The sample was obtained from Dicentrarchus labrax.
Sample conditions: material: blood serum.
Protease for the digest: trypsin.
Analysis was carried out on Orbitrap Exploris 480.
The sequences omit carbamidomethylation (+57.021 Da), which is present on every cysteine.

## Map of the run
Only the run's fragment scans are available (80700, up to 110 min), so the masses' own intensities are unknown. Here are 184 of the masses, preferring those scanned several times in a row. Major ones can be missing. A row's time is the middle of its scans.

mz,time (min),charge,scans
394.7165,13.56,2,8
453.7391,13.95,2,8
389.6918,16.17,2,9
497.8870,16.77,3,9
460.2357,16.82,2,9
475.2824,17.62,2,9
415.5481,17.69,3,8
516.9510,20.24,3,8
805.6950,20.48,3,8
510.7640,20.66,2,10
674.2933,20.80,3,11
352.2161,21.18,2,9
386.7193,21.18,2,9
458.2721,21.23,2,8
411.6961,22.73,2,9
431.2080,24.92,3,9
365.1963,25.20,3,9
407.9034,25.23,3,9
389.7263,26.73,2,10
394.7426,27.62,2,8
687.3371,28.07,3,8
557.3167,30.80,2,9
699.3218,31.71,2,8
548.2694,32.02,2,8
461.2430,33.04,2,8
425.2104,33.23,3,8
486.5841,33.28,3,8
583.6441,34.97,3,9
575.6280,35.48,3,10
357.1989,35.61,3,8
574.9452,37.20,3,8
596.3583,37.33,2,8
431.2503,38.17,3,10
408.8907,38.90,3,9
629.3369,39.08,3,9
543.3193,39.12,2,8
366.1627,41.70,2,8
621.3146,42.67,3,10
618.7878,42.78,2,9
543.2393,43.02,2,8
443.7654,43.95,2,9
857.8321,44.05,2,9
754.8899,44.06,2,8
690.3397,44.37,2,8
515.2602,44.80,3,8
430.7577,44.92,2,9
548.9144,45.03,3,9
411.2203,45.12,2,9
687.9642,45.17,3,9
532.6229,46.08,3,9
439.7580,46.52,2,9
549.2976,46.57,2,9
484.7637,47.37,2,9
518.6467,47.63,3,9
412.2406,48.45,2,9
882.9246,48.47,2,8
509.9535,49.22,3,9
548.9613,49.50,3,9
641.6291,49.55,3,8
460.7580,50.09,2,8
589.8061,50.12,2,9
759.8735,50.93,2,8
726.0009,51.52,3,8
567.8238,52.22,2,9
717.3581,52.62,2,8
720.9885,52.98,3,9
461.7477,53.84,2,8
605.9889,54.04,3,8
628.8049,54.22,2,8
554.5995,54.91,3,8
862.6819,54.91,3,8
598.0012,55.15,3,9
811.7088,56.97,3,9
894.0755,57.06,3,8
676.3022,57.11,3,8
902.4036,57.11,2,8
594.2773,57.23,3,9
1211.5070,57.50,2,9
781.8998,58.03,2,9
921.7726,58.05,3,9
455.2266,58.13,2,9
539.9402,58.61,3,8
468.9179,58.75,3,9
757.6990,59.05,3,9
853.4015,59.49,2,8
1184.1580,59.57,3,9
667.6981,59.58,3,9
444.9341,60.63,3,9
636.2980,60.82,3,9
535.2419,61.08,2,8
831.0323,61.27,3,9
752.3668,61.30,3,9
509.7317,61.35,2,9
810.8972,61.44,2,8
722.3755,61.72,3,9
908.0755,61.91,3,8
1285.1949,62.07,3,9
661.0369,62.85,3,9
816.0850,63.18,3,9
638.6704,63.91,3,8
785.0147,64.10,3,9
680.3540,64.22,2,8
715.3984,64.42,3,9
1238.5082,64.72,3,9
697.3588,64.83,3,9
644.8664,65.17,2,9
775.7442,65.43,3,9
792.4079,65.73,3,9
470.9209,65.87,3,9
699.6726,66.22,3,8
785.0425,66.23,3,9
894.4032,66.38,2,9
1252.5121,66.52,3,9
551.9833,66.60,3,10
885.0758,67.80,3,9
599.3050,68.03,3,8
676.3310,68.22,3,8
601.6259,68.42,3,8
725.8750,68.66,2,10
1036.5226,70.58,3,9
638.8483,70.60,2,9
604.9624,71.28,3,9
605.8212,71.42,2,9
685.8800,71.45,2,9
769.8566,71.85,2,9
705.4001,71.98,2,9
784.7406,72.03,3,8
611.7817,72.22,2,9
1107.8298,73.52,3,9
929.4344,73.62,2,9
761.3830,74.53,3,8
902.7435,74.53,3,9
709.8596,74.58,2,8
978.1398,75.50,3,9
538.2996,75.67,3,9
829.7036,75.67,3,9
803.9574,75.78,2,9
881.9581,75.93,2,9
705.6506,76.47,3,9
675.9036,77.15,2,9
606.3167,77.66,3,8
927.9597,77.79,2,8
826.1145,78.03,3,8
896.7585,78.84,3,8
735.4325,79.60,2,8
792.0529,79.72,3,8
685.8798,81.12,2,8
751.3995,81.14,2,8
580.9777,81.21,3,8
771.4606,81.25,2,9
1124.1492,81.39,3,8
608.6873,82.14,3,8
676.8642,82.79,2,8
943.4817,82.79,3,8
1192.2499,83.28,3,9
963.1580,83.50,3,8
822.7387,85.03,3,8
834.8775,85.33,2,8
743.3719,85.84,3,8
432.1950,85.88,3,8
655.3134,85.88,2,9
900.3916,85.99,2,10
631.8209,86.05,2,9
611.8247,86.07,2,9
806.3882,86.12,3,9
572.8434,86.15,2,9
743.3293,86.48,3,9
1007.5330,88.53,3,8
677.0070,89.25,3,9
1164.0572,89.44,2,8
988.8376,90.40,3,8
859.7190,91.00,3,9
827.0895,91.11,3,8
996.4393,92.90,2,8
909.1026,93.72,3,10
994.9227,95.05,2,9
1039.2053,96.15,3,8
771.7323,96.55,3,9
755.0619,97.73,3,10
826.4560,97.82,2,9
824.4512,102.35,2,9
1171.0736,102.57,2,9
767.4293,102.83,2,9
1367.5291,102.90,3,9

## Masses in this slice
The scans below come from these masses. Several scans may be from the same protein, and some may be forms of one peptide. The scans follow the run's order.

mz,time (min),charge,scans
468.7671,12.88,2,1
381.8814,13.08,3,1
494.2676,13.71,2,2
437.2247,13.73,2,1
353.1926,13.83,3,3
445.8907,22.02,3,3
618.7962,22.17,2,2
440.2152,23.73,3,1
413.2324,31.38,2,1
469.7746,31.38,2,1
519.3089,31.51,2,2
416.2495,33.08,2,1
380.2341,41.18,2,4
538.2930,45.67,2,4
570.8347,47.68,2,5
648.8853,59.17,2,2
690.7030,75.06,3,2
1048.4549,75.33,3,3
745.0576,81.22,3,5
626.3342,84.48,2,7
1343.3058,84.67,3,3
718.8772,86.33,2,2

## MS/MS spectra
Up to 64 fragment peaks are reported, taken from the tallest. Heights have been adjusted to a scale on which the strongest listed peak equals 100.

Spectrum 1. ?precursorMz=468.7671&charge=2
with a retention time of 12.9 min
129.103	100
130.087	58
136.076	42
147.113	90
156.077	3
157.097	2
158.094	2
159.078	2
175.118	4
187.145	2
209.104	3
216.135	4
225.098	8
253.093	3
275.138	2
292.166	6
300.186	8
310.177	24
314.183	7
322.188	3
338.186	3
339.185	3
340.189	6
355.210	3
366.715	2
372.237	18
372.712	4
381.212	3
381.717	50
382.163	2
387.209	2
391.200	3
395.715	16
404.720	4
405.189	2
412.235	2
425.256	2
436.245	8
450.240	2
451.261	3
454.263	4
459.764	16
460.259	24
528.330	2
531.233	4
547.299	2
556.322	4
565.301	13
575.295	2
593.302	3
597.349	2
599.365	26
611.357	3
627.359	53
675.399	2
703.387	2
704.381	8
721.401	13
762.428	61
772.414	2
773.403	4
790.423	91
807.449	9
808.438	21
Top candidate: SKRPSAYK (confidence 99%)
Fragment assignments: 129.103 y1-H2O; 130.087 y1-NH3; 136.076 imm(Y); 147.113 y1; 159.078 internal SA; 216.135 b2; 292.166 y2-H2O; 310.177 y2; 314.183 b6 2+; 355.210 b3-NH3; 372.237 b3; 381.212 y3; 395.715 b7 2+; 425.256 y7 2+; 450.240 y4-H2O; 459.764 parent-H2O 2+; 460.259 parent-NH3 2+; 528.330 a5; 556.322 b5; 565.301 y5; 599.365 a6; 627.359 b6; 703.387 y6-H2O; 704.381 y6-NH3; 721.401 y6; 762.428 a7; 772.414 b7-H2O; 773.403 b7-NH3; 790.423 b7

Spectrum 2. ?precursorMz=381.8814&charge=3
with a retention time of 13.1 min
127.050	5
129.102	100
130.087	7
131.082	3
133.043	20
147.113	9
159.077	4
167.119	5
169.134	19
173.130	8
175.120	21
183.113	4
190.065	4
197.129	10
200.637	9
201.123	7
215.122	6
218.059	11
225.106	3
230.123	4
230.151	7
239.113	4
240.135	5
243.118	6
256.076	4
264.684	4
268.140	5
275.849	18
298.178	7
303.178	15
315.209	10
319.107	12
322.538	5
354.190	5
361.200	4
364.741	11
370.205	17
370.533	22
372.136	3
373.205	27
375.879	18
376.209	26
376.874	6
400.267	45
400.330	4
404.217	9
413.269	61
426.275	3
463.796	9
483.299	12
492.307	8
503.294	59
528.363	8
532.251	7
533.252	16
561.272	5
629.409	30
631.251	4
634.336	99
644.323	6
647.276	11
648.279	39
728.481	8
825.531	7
Top candidate: CGTPVTKPKR (confidence 99%)
Fragment assignments: 133.043 a1; 175.120 y1; 190.065 a2; 200.637 y3 2+; 218.059 b2; 264.684 y4 2+; 275.849 y7 3+; 298.178 internal TPV; 315.209 y5 2+; 319.107 b3; 364.741 y6 2+; 375.879 parent-H2O 3+; 376.209 parent-NH3 3+; 400.267 y3; 413.269 y7 2+; 426.275 internal PVTK; 463.796 y8 2+; 483.299 y9-H2O 2+; 492.307 y9 2+; 528.363 y4; 629.409 y5; 728.481 y6; 825.531 y7

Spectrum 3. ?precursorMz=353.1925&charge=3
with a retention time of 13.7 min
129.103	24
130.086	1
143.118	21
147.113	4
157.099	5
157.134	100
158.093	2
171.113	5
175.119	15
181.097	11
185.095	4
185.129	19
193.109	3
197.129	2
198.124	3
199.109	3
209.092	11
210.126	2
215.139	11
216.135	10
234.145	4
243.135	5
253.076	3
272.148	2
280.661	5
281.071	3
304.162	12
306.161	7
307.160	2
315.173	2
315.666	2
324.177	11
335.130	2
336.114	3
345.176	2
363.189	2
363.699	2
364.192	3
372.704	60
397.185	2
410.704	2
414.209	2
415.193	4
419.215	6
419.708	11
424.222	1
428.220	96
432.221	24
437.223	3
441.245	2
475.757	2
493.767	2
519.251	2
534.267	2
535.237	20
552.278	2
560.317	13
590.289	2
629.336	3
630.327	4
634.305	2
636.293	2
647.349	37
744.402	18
Top candidate: AIEPSKQER (confidence 99%)
Fragment assignments: 157.134 a2; 158.093 y1-NH3; 175.119 y1; 185.129 b2; 198.124 internal SK-H2O; 215.139 internal IE-CO; 216.135 internal SK; 243.135 internal IE; 272.148 y4-NH3 2+; 280.661 y4 2+; 304.162 y2; 315.173 y5-H2O 2+; 315.666 y5-NH3 2+; 324.177 y5 2+; 363.699 y6-H2O 2+; 364.192 y6-NH3 2+; 372.704 y6 2+; 414.209 y3-H2O; 415.193 y3-NH3; 428.220 y7-H2O 2+; 432.221 y3; 437.223 y7 2+; 441.245 internal PSKQ; 493.767 y8 2+; 560.317 y4; 629.336 y5-H2O; 630.327 y5-NH3; 647.349 y5; 744.402 y6

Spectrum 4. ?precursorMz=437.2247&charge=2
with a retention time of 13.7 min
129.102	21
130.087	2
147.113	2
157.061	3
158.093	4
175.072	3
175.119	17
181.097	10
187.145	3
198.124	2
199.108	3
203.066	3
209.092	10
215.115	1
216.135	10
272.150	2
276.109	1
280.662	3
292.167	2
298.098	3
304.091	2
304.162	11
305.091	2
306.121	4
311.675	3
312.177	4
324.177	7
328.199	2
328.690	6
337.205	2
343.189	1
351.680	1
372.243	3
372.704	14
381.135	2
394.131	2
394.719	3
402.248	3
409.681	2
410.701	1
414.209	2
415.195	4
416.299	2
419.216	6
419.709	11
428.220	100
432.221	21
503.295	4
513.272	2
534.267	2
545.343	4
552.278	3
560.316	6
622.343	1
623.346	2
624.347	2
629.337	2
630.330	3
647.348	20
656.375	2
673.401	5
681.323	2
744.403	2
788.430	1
Against scan 3, the neutral mass is about 184.12 Da lighter. The peaks in common include scan 3's y2, y3, y4, y4 2+, y5, y5 2+, y6 and y6 2+.
Top candidate: EPSKQER (confidence 99%)
Fragment assignments: 158.093 y1-NH3; 175.119 y1; 198.124 internal SK-H2O; 199.108 a2; 209.092 b2-H2O; 216.135 internal SK; 272.150 y4-NH3 2+; 280.662 y4 2+; 304.162 y2; 324.177 y5 2+; 372.704 y6 2+; 414.209 y3-H2O; 415.195 y3-NH3; 428.220 parent-H2O 2+; 432.221 y3; 552.278 b5-H2O; 560.316 y4; 629.337 y5-H2O; 647.348 y5; 681.323 b6-H2O; 744.403 y6

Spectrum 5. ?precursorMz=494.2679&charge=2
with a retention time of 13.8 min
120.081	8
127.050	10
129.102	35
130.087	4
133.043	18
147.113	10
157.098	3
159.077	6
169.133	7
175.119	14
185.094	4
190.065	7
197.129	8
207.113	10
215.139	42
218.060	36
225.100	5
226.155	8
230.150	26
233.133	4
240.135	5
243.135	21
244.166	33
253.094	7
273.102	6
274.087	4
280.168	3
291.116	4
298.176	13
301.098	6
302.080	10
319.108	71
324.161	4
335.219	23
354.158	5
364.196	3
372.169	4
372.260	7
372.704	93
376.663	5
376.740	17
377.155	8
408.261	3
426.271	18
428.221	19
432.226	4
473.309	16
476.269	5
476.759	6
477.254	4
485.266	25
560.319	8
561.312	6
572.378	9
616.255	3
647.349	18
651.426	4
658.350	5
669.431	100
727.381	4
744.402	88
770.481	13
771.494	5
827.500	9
Compared with scan 2, this peptide measures about 156.10 Da lighter. The peaks in common include scan 2's b2 and b3. Moved by the same mass: that scan's y3 to 244.166 (y2 here), y4 to 372.260 (y3 here), y5 to 473.309 (y4 here), y6 to 572.378 (y5 here), y7 to 669.431 (y6 here).
Top candidate: CGTPVTKPK (confidence 99%)
Fragment assignments: 129.102 y1-H2O; 130.087 y1-NH3; 133.043 a1; 147.113 y1; 159.077 internal GT; 169.133 internal PV-CO; 190.065 a2; 197.129 internal PV; 218.060 b2; 226.155 y2-H2O; 230.150 internal TK; 244.166 y2; 280.168 internal TPV-H2O; 291.116 a3; 298.176 internal TPV; 301.098 b3-H2O; 319.108 b3; 335.219 y6 2+; 372.260 y3; 376.740 y7-H2O 2+; 426.271 internal PVTK; 473.309 y4; 485.266 parent-H2O 2+; 572.378 y5; 651.426 y6-H2O; 669.431 y6; 770.481 y7; 827.500 y8

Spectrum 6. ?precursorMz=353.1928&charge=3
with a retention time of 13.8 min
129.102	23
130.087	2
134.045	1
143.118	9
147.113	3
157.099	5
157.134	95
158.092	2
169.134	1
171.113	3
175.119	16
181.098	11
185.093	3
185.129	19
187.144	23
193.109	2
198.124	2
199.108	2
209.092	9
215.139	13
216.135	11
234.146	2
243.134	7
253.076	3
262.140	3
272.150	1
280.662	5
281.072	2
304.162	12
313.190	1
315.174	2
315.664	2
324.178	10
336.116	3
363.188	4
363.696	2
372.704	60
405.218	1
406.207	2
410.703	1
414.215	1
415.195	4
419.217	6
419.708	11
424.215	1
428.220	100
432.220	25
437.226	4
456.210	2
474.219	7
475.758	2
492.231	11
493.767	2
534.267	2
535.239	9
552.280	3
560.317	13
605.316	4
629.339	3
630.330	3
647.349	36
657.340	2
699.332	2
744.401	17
Same precursor as scan 3 and at about the same time. The peaks in common include that scan's y4, y4 2+, y5, y5 2+, y6, y6 2+, y7 2+ and y8 2+.
Top candidate: AIEPSKQER (confidence 99%)
Fragment assignments: 157.099 internal PS-CO; 157.134 a2; 158.092 y1-NH3; 175.119 y1; 185.093 internal PS; 185.129 b2; 198.124 internal SK-H2O; 215.139 internal IE-CO; 216.135 internal SK; 243.134 internal IE; 272.150 y4-NH3 2+; 280.662 y4 2+; 304.162 y2; 313.190 internal PSK; 315.174 y5-H2O 2+; 315.664 y5-NH3 2+; 324.178 y5 2+; 363.696 y6-H2O 2+; 372.704 y6 2+; 415.195 y3-NH3; 428.220 y7-H2O 2+; 432.220 y3; 437.226 y7 2+; 493.767 y8 2+; 560.317 y4; 629.339 y5-H2O; 647.349 y5; 744.401 y6

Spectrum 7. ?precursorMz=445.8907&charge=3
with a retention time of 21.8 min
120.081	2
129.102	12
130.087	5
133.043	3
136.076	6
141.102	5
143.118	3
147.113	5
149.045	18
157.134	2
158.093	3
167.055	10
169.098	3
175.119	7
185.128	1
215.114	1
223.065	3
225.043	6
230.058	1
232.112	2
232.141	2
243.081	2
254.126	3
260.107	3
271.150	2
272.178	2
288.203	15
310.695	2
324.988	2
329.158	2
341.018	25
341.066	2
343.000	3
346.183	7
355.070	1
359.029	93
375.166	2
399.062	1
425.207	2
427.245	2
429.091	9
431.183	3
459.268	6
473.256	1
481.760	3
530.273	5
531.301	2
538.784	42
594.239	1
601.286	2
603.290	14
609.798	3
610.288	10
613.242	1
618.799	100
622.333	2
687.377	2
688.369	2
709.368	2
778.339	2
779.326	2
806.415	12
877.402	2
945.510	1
Top candidate: VCNRPSYLNGR (confidence 99%)
Fragment assignments: 133.043 imm(C(cam)); 136.076 imm(Y); 158.093 y1-NH3; 175.119 y1; 215.114 y2-NH3; 232.112 a2; 232.141 y2; 260.107 b2; 271.150 internal NR; 329.158 y3-NH3; 346.183 y3; 431.183 internal CNR; 459.268 y4; 481.760 y8 2+; 530.273 y9-NH3 2+; 538.784 y9 2+; 609.798 y10-H2O 2+; 618.799 y10 2+; 622.333 y5; 709.368 y6; 806.415 y7; 877.402 b7

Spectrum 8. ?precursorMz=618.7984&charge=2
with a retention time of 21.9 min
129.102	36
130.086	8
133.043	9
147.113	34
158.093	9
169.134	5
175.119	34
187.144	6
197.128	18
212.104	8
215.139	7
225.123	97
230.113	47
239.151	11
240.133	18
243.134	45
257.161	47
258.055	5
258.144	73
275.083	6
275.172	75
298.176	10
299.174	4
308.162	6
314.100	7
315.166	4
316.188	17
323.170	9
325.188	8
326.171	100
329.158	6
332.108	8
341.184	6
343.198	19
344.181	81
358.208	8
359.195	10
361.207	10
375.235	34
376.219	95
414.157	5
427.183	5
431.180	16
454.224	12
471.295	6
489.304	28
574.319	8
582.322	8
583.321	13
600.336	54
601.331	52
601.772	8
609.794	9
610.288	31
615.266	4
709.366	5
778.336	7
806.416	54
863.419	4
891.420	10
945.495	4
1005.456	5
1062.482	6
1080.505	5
Relative to scan 7, this peptide measures about 99.07 Da lighter. Recurring here: scan 7's y1, y6 and y7. Moved by the same mass: scan 7's b7 to 778.336 (b6 here).
Top candidate: CNRPSYLNGR (confidence 99%)
Fragment assignments: 133.043 a1; 158.093 y1-NH3; 175.119 y1; 258.055 b2-NH3; 275.083 b2; 329.158 y3-NH3; 414.157 b3-NH3; 431.180 b3; 609.794 parent-H2O 2+; 610.288 parent-NH3 2+; 615.266 b5; 709.366 y6; 778.336 b6; 806.416 y7; 863.419 a7; 891.420 b7; 945.495 y8-NH3; 1005.456 b8; 1062.482 b9

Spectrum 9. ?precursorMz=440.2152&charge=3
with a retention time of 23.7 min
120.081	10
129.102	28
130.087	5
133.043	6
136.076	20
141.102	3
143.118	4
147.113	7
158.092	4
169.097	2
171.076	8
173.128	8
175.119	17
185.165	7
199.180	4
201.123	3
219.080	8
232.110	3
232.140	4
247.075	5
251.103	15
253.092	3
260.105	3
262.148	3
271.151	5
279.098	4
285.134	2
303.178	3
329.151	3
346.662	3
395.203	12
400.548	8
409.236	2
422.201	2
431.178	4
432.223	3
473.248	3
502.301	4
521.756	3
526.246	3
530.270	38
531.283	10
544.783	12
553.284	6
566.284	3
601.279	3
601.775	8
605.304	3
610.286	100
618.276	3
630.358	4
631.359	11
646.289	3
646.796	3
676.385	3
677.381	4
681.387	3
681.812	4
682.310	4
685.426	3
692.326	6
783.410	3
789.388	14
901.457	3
Relative to scan 7, this peptide measures about 17.03 Da lighter. The peaks in common include scan 7's b2, y1 and y2. Moved by the same mass, divided by the ion's charge: scan 7's y5 to 605.304, y7 to 789.388, y8 2+ to 473.248, y9 2+ to 530.270, y10 2+ to 610.286.
Top candidate: VCNRPSYLN(-17.03)GR (confidence 70%) / something else (confidence 30%)
Fragment assignments: 133.043 imm(C(cam)); 136.076 imm(Y); 158.092 y1-NH3; 175.119 y1; 232.110 a2; 232.140 y2; 251.103 internal SY; 260.105 b2; 271.151 internal NR; 473.248 y8 2+; 521.756 y9-NH3 2+; 530.270 y9 2+; 601.279 y10-H2O 2+; 601.775 y10-NH3 2+; 605.304 y5; 610.286 y10 2+; 789.388 y7

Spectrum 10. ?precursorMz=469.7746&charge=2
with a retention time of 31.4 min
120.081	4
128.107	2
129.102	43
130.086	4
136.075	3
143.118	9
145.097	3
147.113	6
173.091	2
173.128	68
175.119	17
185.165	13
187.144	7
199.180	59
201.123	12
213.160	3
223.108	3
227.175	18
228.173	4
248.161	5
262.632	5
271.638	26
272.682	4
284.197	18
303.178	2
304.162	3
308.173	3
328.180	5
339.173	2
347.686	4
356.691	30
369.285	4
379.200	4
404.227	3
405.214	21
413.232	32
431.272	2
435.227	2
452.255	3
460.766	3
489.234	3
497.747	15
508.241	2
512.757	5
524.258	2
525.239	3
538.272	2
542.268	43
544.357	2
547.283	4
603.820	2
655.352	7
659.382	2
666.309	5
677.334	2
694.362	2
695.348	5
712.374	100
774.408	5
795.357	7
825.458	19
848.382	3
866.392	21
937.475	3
Top candidate: LLGIHTER (confidence 99%)
Fragment assignments: 175.119 y1; 199.180 a2; 227.175 b2; 262.632 y4-H2O 2+; 271.638 y4 2+; 284.197 b3; 304.162 y2; 308.173 internal GIH; 328.180 y5 2+; 347.686 y6-H2O 2+; 356.691 y6 2+; 404.227 y7-H2O 2+; 413.232 y7 2+; 460.766 parent-H2O 2+; 524.258 y4-H2O; 525.239 y4-NH3; 542.268 y4; 655.352 y5; 694.362 y6-H2O; 695.348 y6-NH3; 712.374 y6; 825.458 y7

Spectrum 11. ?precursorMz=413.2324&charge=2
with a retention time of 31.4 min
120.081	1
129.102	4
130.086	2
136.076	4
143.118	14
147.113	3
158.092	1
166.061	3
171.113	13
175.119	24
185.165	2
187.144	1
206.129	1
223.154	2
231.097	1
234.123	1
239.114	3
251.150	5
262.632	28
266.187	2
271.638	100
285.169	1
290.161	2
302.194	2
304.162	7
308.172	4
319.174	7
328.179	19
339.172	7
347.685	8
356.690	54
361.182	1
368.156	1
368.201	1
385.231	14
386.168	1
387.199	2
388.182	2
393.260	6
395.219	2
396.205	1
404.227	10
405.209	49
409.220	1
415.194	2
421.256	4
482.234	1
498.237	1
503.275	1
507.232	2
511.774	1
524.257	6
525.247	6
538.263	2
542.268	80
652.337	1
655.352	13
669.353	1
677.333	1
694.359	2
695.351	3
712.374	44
Compared with scan 10, this peptide measures about 113.08 Da lighter. The peaks in common include that scan's y1, y2, y4, y4 2+, y5, y5 2+, y6 and y6 2+. Shifted by that mass: that scan's b3 to 171.113 (b2 here).
Top candidate: LGIHTER (confidence 99%)
Fragment assignments: 143.118 a2; 158.092 y1-NH3; 171.113 b2; 175.119 y1; 223.154 internal IH-CO; 231.097 internal TE; 239.114 internal HT; 251.150 internal IH; 262.632 y4-H2O 2+; 266.187 b3-H2O; 271.638 y4 2+; 304.162 y2; 308.172 internal GIH; 319.174 y5-H2O 2+; 328.179 y5 2+; 347.685 y6-H2O 2+; 356.690 y6 2+; 368.156 internal HTE; 387.199 y3-H2O; 388.182 y3-NH3; 393.260 a4; 404.227 parent-H2O 2+; 405.209 y3; 409.220 internal GIHT; 421.256 b4; 524.257 y4-H2O; 542.268 y4; 655.352 y5; 694.359 y6-H2O; 695.351 y6-NH3; 712.374 y6

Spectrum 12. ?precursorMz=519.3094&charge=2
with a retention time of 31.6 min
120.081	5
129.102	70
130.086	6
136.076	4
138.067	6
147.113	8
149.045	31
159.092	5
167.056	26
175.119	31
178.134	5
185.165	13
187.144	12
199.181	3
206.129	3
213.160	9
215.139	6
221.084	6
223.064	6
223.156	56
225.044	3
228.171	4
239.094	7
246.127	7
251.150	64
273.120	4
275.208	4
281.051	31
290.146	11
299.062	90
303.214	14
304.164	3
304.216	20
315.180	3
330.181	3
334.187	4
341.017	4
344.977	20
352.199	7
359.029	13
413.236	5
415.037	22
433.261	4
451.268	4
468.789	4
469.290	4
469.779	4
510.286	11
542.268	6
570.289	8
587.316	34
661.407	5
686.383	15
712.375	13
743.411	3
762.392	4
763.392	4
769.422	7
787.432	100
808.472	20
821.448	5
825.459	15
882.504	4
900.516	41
Compared with scan 10, this peptide measures about 99.07 Da heavier. The peaks in common include scan 10's y1, y2, y4, y6, y7 and y7 2+.
Top candidate: VLLGIHTER (confidence 90%)
Fragment assignments: 175.119 y1; 185.165 a2; 213.160 b2; 304.164 y2; 413.236 y7 2+; 469.779 y8 2+; 542.268 y4; 712.375 y6; 825.459 y7
Probable second peptide in the scan: HLTVPVSER/2 at m/z 519.29, with 251.150 b2; 352.199 b3; 451.268 b4; 587.316 y5; 686.383 y6; 787.432 y7; 900.516 y8

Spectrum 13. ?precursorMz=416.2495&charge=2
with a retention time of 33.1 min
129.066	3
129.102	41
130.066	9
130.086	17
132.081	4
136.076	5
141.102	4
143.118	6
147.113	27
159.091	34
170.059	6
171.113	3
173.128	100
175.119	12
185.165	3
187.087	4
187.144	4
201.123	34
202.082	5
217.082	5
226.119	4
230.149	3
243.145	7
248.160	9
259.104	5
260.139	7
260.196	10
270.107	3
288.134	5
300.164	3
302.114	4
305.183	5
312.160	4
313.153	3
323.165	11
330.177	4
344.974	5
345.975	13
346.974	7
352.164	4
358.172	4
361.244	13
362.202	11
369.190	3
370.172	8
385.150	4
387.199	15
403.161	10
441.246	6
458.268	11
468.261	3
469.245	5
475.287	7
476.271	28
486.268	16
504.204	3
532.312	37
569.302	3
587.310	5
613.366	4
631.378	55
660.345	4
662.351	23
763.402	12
Top candidate: SLVGLGGTK (confidence 98%)
Fragment assignments: 129.102 y1-H2O; 130.086 y1-NH3; 143.118 internal GL-CO; 147.113 y1; 171.113 internal GL; 173.128 a2; 201.123 b2; 230.149 y2-H2O; 248.160 y2; 305.183 y3; 362.202 y4; 458.268 y5-NH3; 475.287 y5; 532.312 y6; 613.366 y7-H2O; 631.378 y7
Probable second peptide in the scan: KNSGVTWDTLK/3 at m/z 416.89, with 243.145 b2; 260.196 y2; 330.177 b3; 361.244 y3; 387.199 b4; 476.271 y4; 486.268 b5; 587.310 b6; 662.351 y5; 763.402 y6

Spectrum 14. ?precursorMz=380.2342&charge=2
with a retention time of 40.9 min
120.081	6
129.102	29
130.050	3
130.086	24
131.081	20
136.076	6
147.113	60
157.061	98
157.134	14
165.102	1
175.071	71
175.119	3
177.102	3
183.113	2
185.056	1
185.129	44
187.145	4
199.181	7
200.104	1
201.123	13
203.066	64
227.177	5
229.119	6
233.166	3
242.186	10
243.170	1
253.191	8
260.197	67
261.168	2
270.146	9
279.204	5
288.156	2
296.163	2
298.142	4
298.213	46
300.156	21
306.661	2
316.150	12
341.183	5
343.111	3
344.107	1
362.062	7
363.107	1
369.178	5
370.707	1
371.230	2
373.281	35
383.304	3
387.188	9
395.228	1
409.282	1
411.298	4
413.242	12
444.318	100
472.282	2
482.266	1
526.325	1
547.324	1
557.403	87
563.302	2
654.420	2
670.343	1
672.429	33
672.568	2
Top candidate: SDIALLK (confidence 95%)
Fragment assignments: 129.102 y1-H2O; 130.086 y1-NH3; 147.113 y1; 157.134 internal IA-CO; 175.071 a2; 185.056 b2-H2O; 185.129 internal IA; 199.181 internal LL-CO; 201.123 internal DI-CO; 203.066 b2; 227.177 internal LL; 229.119 internal DI; 242.186 y2-H2O; 243.170 y2-NH3; 260.197 y2; 279.204 y5 2+; 288.156 a3; 298.142 b3-H2O; 298.213 internal IAL; 300.156 internal DIA; 316.150 b3; 369.178 b4-H2O; 371.230 parent-H2O 2+; 373.281 y3; 387.188 b4; 411.298 internal IALL; 413.242 internal DIAL; 444.318 y4; 482.266 b5-H2O; 557.403 y5; 654.420 y6-H2O; 672.429 y6

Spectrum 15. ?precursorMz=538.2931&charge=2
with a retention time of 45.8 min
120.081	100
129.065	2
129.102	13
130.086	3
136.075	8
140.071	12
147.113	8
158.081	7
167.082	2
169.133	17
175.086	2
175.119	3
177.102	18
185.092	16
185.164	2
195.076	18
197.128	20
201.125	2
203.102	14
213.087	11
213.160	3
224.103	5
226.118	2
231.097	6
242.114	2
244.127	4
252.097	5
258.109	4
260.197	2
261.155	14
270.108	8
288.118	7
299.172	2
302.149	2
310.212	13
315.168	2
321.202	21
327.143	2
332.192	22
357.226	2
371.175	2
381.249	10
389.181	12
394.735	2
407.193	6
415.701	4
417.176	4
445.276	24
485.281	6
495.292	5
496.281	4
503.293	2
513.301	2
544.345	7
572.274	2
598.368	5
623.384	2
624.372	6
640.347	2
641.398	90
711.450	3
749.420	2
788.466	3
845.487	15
Top candidate: ETGFPVIANK (confidence 99%)
Fragment assignments: 120.081 imm(F); 129.102 y1-H2O; 130.086 y1-NH3; 147.113 y1; 169.133 internal PV-CO; 185.164 internal VI-CO; 197.128 internal PV; 203.102 a2; 213.087 b2-H2O; 213.160 internal VI; 231.097 b2; 244.127 y2-NH3; 261.155 y2; 270.108 b3-H2O; 288.118 b3; 299.172 internal IAN; 302.149 internal GFP; 310.212 internal PVI; 315.168 y3-NH3; 321.202 y6 2+; 332.192 y3; 381.249 internal PVIA; 394.735 y7 2+; 417.176 b4-H2O; 445.276 y4; 495.292 internal PVIAN; 544.345 y5; 624.372 y6-NH3; 641.398 y6; 788.466 y7; 845.487 y8

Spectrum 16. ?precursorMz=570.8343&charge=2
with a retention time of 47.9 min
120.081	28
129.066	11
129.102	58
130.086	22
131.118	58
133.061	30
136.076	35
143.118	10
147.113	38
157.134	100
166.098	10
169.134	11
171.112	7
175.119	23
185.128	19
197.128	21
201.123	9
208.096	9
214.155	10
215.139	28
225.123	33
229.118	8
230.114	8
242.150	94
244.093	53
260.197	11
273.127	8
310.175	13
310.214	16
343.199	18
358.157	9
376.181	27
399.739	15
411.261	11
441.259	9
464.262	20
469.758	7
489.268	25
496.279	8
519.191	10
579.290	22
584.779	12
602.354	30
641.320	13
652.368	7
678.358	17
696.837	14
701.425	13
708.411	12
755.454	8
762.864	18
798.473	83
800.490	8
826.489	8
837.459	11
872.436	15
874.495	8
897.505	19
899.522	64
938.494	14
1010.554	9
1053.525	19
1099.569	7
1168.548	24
Top candidate: LQTPVLINDK (confidence 99%)
Fragment assignments: 129.102 y1-H2O; 130.086 y1-NH3; 147.113 y1; 214.155 a2; 225.123 b2-NH3; 242.150 b2; 310.214 internal PVL; 343.199 b3; 376.181 y3; 399.739 y7 2+; 411.261 internal TPVL; 441.259 y8-H2O 2+; 489.268 y4; 602.354 y5; 652.368 internal PVLIND; 701.425 y6; 798.473 y7; 899.522 y8; 1010.554 y9-NH3

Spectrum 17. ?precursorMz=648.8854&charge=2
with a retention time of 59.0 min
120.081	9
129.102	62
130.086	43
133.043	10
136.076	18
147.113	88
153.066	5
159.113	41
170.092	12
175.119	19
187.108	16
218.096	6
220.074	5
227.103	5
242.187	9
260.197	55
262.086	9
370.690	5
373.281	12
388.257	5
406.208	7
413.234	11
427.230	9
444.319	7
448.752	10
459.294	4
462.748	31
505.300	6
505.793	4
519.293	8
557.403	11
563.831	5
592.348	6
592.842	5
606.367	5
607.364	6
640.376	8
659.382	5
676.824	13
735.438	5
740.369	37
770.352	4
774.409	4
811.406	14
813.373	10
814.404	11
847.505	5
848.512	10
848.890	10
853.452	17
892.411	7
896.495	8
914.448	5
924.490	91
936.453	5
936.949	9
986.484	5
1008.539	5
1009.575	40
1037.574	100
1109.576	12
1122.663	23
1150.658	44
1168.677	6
Compared with scan 14, this peptide measures about 537.30 Da heavier. Recurring here: that scan's y1, y2, y3, y4 and y5. Shifted by that mass: scan 14's b2 to 740.369 (b7 here), b3 to 853.452 (b8 here), b4 to 924.490 (b9 here).
Top candidate: LGPNRSDIALLK (confidence 99%)
Fragment assignments: 129.102 y1-H2O; 130.086 y1-NH3; 147.113 y1; 242.187 y2-H2O; 260.197 y2; 370.690 b7 2+; 373.281 y3; 427.230 b8 2+; 444.319 y4; 462.748 b9 2+; 519.293 b10 2+; 557.403 y5; 563.831 y10 2+; 592.348 y11 2+; 640.376 parent-NH3 2+; 740.369 b7; 853.452 b8; 896.495 a9; 924.490 b9; 1009.575 a10; 1037.574 b10; 1122.663 a11; 1150.658 b11

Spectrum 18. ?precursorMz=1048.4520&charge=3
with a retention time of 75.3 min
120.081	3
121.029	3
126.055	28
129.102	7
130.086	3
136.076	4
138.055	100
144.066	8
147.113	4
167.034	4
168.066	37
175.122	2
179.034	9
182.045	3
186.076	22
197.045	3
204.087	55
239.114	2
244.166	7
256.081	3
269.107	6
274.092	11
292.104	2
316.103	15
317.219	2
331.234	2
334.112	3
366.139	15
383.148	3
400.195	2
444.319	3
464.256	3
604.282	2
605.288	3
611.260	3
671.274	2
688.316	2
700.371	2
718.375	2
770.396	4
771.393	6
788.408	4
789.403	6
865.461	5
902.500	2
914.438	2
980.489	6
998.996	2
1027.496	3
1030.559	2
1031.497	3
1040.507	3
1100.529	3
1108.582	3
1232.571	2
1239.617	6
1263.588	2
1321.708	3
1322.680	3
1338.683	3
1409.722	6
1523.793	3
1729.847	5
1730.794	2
Top candidate: no peptide assigned

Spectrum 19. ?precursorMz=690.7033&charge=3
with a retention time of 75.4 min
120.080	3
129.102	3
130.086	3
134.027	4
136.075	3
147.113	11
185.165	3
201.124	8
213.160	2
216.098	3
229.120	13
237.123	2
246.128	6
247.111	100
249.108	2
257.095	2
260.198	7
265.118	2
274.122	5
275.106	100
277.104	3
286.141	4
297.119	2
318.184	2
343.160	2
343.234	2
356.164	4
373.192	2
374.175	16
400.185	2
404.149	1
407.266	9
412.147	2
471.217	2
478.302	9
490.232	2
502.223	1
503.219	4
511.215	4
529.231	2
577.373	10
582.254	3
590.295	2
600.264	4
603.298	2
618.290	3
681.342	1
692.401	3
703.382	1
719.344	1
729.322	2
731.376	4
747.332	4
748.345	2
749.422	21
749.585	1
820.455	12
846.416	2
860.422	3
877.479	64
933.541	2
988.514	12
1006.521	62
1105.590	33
Top candidate: no reliable match
A peptide near this m/z would explain some peaks: CLVEGAGDVAFIK/2 at m/z 689.86, with 147.113 y1; 260.198 y2; 274.122 b2; 373.192 b3; 407.266 y3; 478.302 y4; 577.373 y5; 692.401 y6; 749.422 y7; 820.455 y8; 877.479 y9; 1006.521 y10; 1105.590 y11

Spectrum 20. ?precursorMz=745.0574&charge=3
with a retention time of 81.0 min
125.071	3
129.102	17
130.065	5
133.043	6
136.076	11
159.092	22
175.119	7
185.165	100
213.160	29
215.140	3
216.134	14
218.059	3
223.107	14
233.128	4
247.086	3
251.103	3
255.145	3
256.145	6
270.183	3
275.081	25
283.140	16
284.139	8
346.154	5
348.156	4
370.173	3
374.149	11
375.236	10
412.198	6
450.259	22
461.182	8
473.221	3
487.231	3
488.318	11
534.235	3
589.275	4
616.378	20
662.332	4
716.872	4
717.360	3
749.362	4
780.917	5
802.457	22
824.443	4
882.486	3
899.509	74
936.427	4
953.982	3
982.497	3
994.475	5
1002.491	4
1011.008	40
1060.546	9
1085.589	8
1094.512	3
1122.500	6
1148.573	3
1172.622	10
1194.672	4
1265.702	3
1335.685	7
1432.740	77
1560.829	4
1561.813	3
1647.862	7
Top candidate: IVGGCVSKPYSWPWQISLR (confidence 99%)
Fragment assignments: 133.043 imm(C(cam)); 136.076 imm(Y); 159.092 imm(W); 175.119 y1; 185.165 a2; 213.160 b2; 216.134 internal SK; 218.059 internal GC; 223.107 internal YS-CO; 251.103 internal YS; 256.145 internal WP-CO; 270.183 b3; 275.081 internal GGC; 284.139 internal WP; 348.156 internal PYS; 374.149 internal VGGC; 375.236 y3; 412.198 internal PWQ; 450.259 y7 2+; 487.231 b5; 488.318 y4; 534.235 internal PYSW; 616.378 y5; 716.872 y11 2+; 780.917 y12 2+; 802.457 y6; 824.443 y13 2+; 882.486 y7-NH3; 899.509 y7; 953.982 y15 2+; 982.497 y16 2+; 1002.491 y17-NH3 2+; 1011.008 y17 2+; 1060.546 y18 2+; 1085.589 y8; 1148.573 b11; 1172.622 y9; 1335.685 y10; 1432.740 y11; 1560.829 y12; 1647.862 y13

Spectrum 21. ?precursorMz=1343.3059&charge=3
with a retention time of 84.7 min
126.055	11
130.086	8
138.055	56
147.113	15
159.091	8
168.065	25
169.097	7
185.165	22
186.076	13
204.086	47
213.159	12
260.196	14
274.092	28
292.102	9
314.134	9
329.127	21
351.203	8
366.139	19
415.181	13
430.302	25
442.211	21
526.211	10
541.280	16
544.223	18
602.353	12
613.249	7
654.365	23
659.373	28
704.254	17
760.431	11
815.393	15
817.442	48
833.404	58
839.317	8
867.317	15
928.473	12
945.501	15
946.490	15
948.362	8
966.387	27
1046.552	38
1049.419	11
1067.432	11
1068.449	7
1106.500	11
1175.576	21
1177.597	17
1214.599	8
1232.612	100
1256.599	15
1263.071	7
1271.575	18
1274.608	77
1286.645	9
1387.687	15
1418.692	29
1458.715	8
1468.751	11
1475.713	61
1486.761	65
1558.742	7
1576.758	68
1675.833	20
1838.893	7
Top candidate: VLPACLPEKDYTVPSETECYVTGWGETQGTGGDGLLK (confidence 99%)
Fragment assignments: 130.086 y1-NH3; 147.113 y1; 159.091 imm(W); 169.097 internal PA; 185.165 a2; 213.159 b2; 260.196 y2; 314.134 internal PSE; 329.127 internal PAC; 415.181 internal PSET; 430.302 y4; 442.211 internal LPAC; 541.280 b5; 544.223 internal PSETE; 602.353 y6; 654.365 b6; 659.373 y7; 704.254 internal PSETEC; 817.442 y9; 928.473 y10-NH3; 945.501 y10; 1046.552 y11; 1106.500 y21-NH3 2+; 1214.599 y13-H2O; 1232.612 y13; 1263.071 y24-NH3 2+; 1271.575 y24 2+; 1286.645 b11; 1387.687 b12; 1418.692 y14; 1468.751 b13-H2O; 1475.713 y15; 1486.761 b13; 1558.742 y16-H2O; 1576.758 y16; 1675.833 y17; 1838.893 y18

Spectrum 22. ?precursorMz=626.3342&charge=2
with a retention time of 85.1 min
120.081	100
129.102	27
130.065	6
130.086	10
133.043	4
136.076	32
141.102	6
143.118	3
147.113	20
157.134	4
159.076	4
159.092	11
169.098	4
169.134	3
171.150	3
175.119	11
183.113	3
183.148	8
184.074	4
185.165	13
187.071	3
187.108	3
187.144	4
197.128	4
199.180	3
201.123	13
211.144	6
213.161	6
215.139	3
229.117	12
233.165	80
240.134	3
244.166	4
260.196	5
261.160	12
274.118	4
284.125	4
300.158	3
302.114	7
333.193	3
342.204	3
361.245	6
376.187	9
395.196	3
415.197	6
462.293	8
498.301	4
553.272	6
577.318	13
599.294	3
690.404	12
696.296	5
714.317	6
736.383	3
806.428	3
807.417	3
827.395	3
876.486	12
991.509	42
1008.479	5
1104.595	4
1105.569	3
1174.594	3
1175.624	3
Top candidate: FIDWIDTTIK (confidence 99%)
Fragment assignments: 120.081 imm(F); 129.102 y1-H2O; 130.086 y1-NH3; 147.113 y1; 159.092 imm(W); 187.144 internal TI-CO; 197.128 internal TI-H2O; 201.123 internal ID-CO; 215.139 internal TI; 229.117 internal ID; 233.165 a2; 260.196 y2; 261.160 b2; 274.118 internal DW-CO; 302.114 internal DW; 361.245 y3; 376.187 b3; 415.197 internal IDW; 462.293 y4; 577.318 y5; 690.404 y6; 876.486 y7; 991.509 y8; 1104.595 y9

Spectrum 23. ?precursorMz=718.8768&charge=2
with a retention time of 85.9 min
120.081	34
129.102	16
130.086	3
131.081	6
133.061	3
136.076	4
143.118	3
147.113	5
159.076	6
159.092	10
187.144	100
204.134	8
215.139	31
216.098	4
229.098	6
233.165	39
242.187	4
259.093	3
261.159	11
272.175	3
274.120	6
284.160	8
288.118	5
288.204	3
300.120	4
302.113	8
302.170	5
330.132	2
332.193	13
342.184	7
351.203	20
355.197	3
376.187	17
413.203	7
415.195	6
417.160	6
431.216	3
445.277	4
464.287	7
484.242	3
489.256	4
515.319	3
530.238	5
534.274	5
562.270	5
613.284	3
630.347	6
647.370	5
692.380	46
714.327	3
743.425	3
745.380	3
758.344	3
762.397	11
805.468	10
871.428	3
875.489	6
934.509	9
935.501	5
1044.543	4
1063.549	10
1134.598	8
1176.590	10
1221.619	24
Compared with scan 22, the neutral mass is about 185.09 Da heavier. Recurring here: that scan's b2 and b3. Shifted by that mass: that scan's y1 to 332.193 (y3 here), y2 to 445.277 (y4 here), y4 to 647.370 (y6 here), y5 to 762.397 (y7 here), y6 to 875.489 (y8 here).
Top candidate: FIDWIDTTIKAN (confidence 99%)
Fragment assignments: 120.081 imm(F); 133.061 y1; 159.092 imm(W); 233.165 a2; 261.159 b2; 332.193 y3; 376.187 b3; 415.195 internal IDW; 431.216 internal IDTT; 445.277 y4; 534.274 a4; 562.270 b4; 630.347 y6-NH3; 647.370 y6; 745.380 y7-NH3; 762.397 y7; 875.489 y8; 1044.543 y9-NH3; 1176.590 y10

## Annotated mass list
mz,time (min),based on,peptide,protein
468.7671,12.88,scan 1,SKRPSAYK,plg
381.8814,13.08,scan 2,CGTPVTKPKR,plg
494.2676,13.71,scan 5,CGTPVTKPK,plg
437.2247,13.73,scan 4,EPSKQER,plg
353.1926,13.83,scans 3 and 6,AIEPSKQER,plg
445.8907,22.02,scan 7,VCNRPSYLNGR,plg
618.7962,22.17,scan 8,CNRPSYLNGR,plg
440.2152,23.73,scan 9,VCNRPSYLN(-17.03)GR (uncertain),"plg, if the peptide is right"
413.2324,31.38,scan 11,LGIHTER,plg
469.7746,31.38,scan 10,LLGIHTER,plg
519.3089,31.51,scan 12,VLLGIHTER,plg
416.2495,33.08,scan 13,SLVGLGGTK,"KRT2 of Homo sapiens (or a close relative), a contaminant"
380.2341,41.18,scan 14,SDIALLK,plg
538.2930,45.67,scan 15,ETGFPVIANK,plg
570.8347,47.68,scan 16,LQTPVLINDK,plg
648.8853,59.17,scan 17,LGPNRSDIALLK,plg
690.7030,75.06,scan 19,unlabelled,-
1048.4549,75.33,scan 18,unlabelled,-
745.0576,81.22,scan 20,IVGGCVSKPYSWPWQISLR,plg
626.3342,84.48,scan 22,FIDWIDTTIK,plg
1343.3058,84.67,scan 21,VLPACLPEKDYTVPSETECYVTGWGETQGTGGDGLLK,plg
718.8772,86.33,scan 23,FIDWIDTTIKAN,plg

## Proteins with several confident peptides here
- Scans 1, 2, 3, 4, 5, 6, 7, 8, 10, 11, 12, 14, 15, 16, 17, 20, 21, 22 and 23: 18 peptides of Plasminogen (plg, A0A8C4EQB9). These scans cover residues 562-571, 576-594, 622-647, 654-733 and 794-805 of its 805 residues. Scan 9 may belong here too.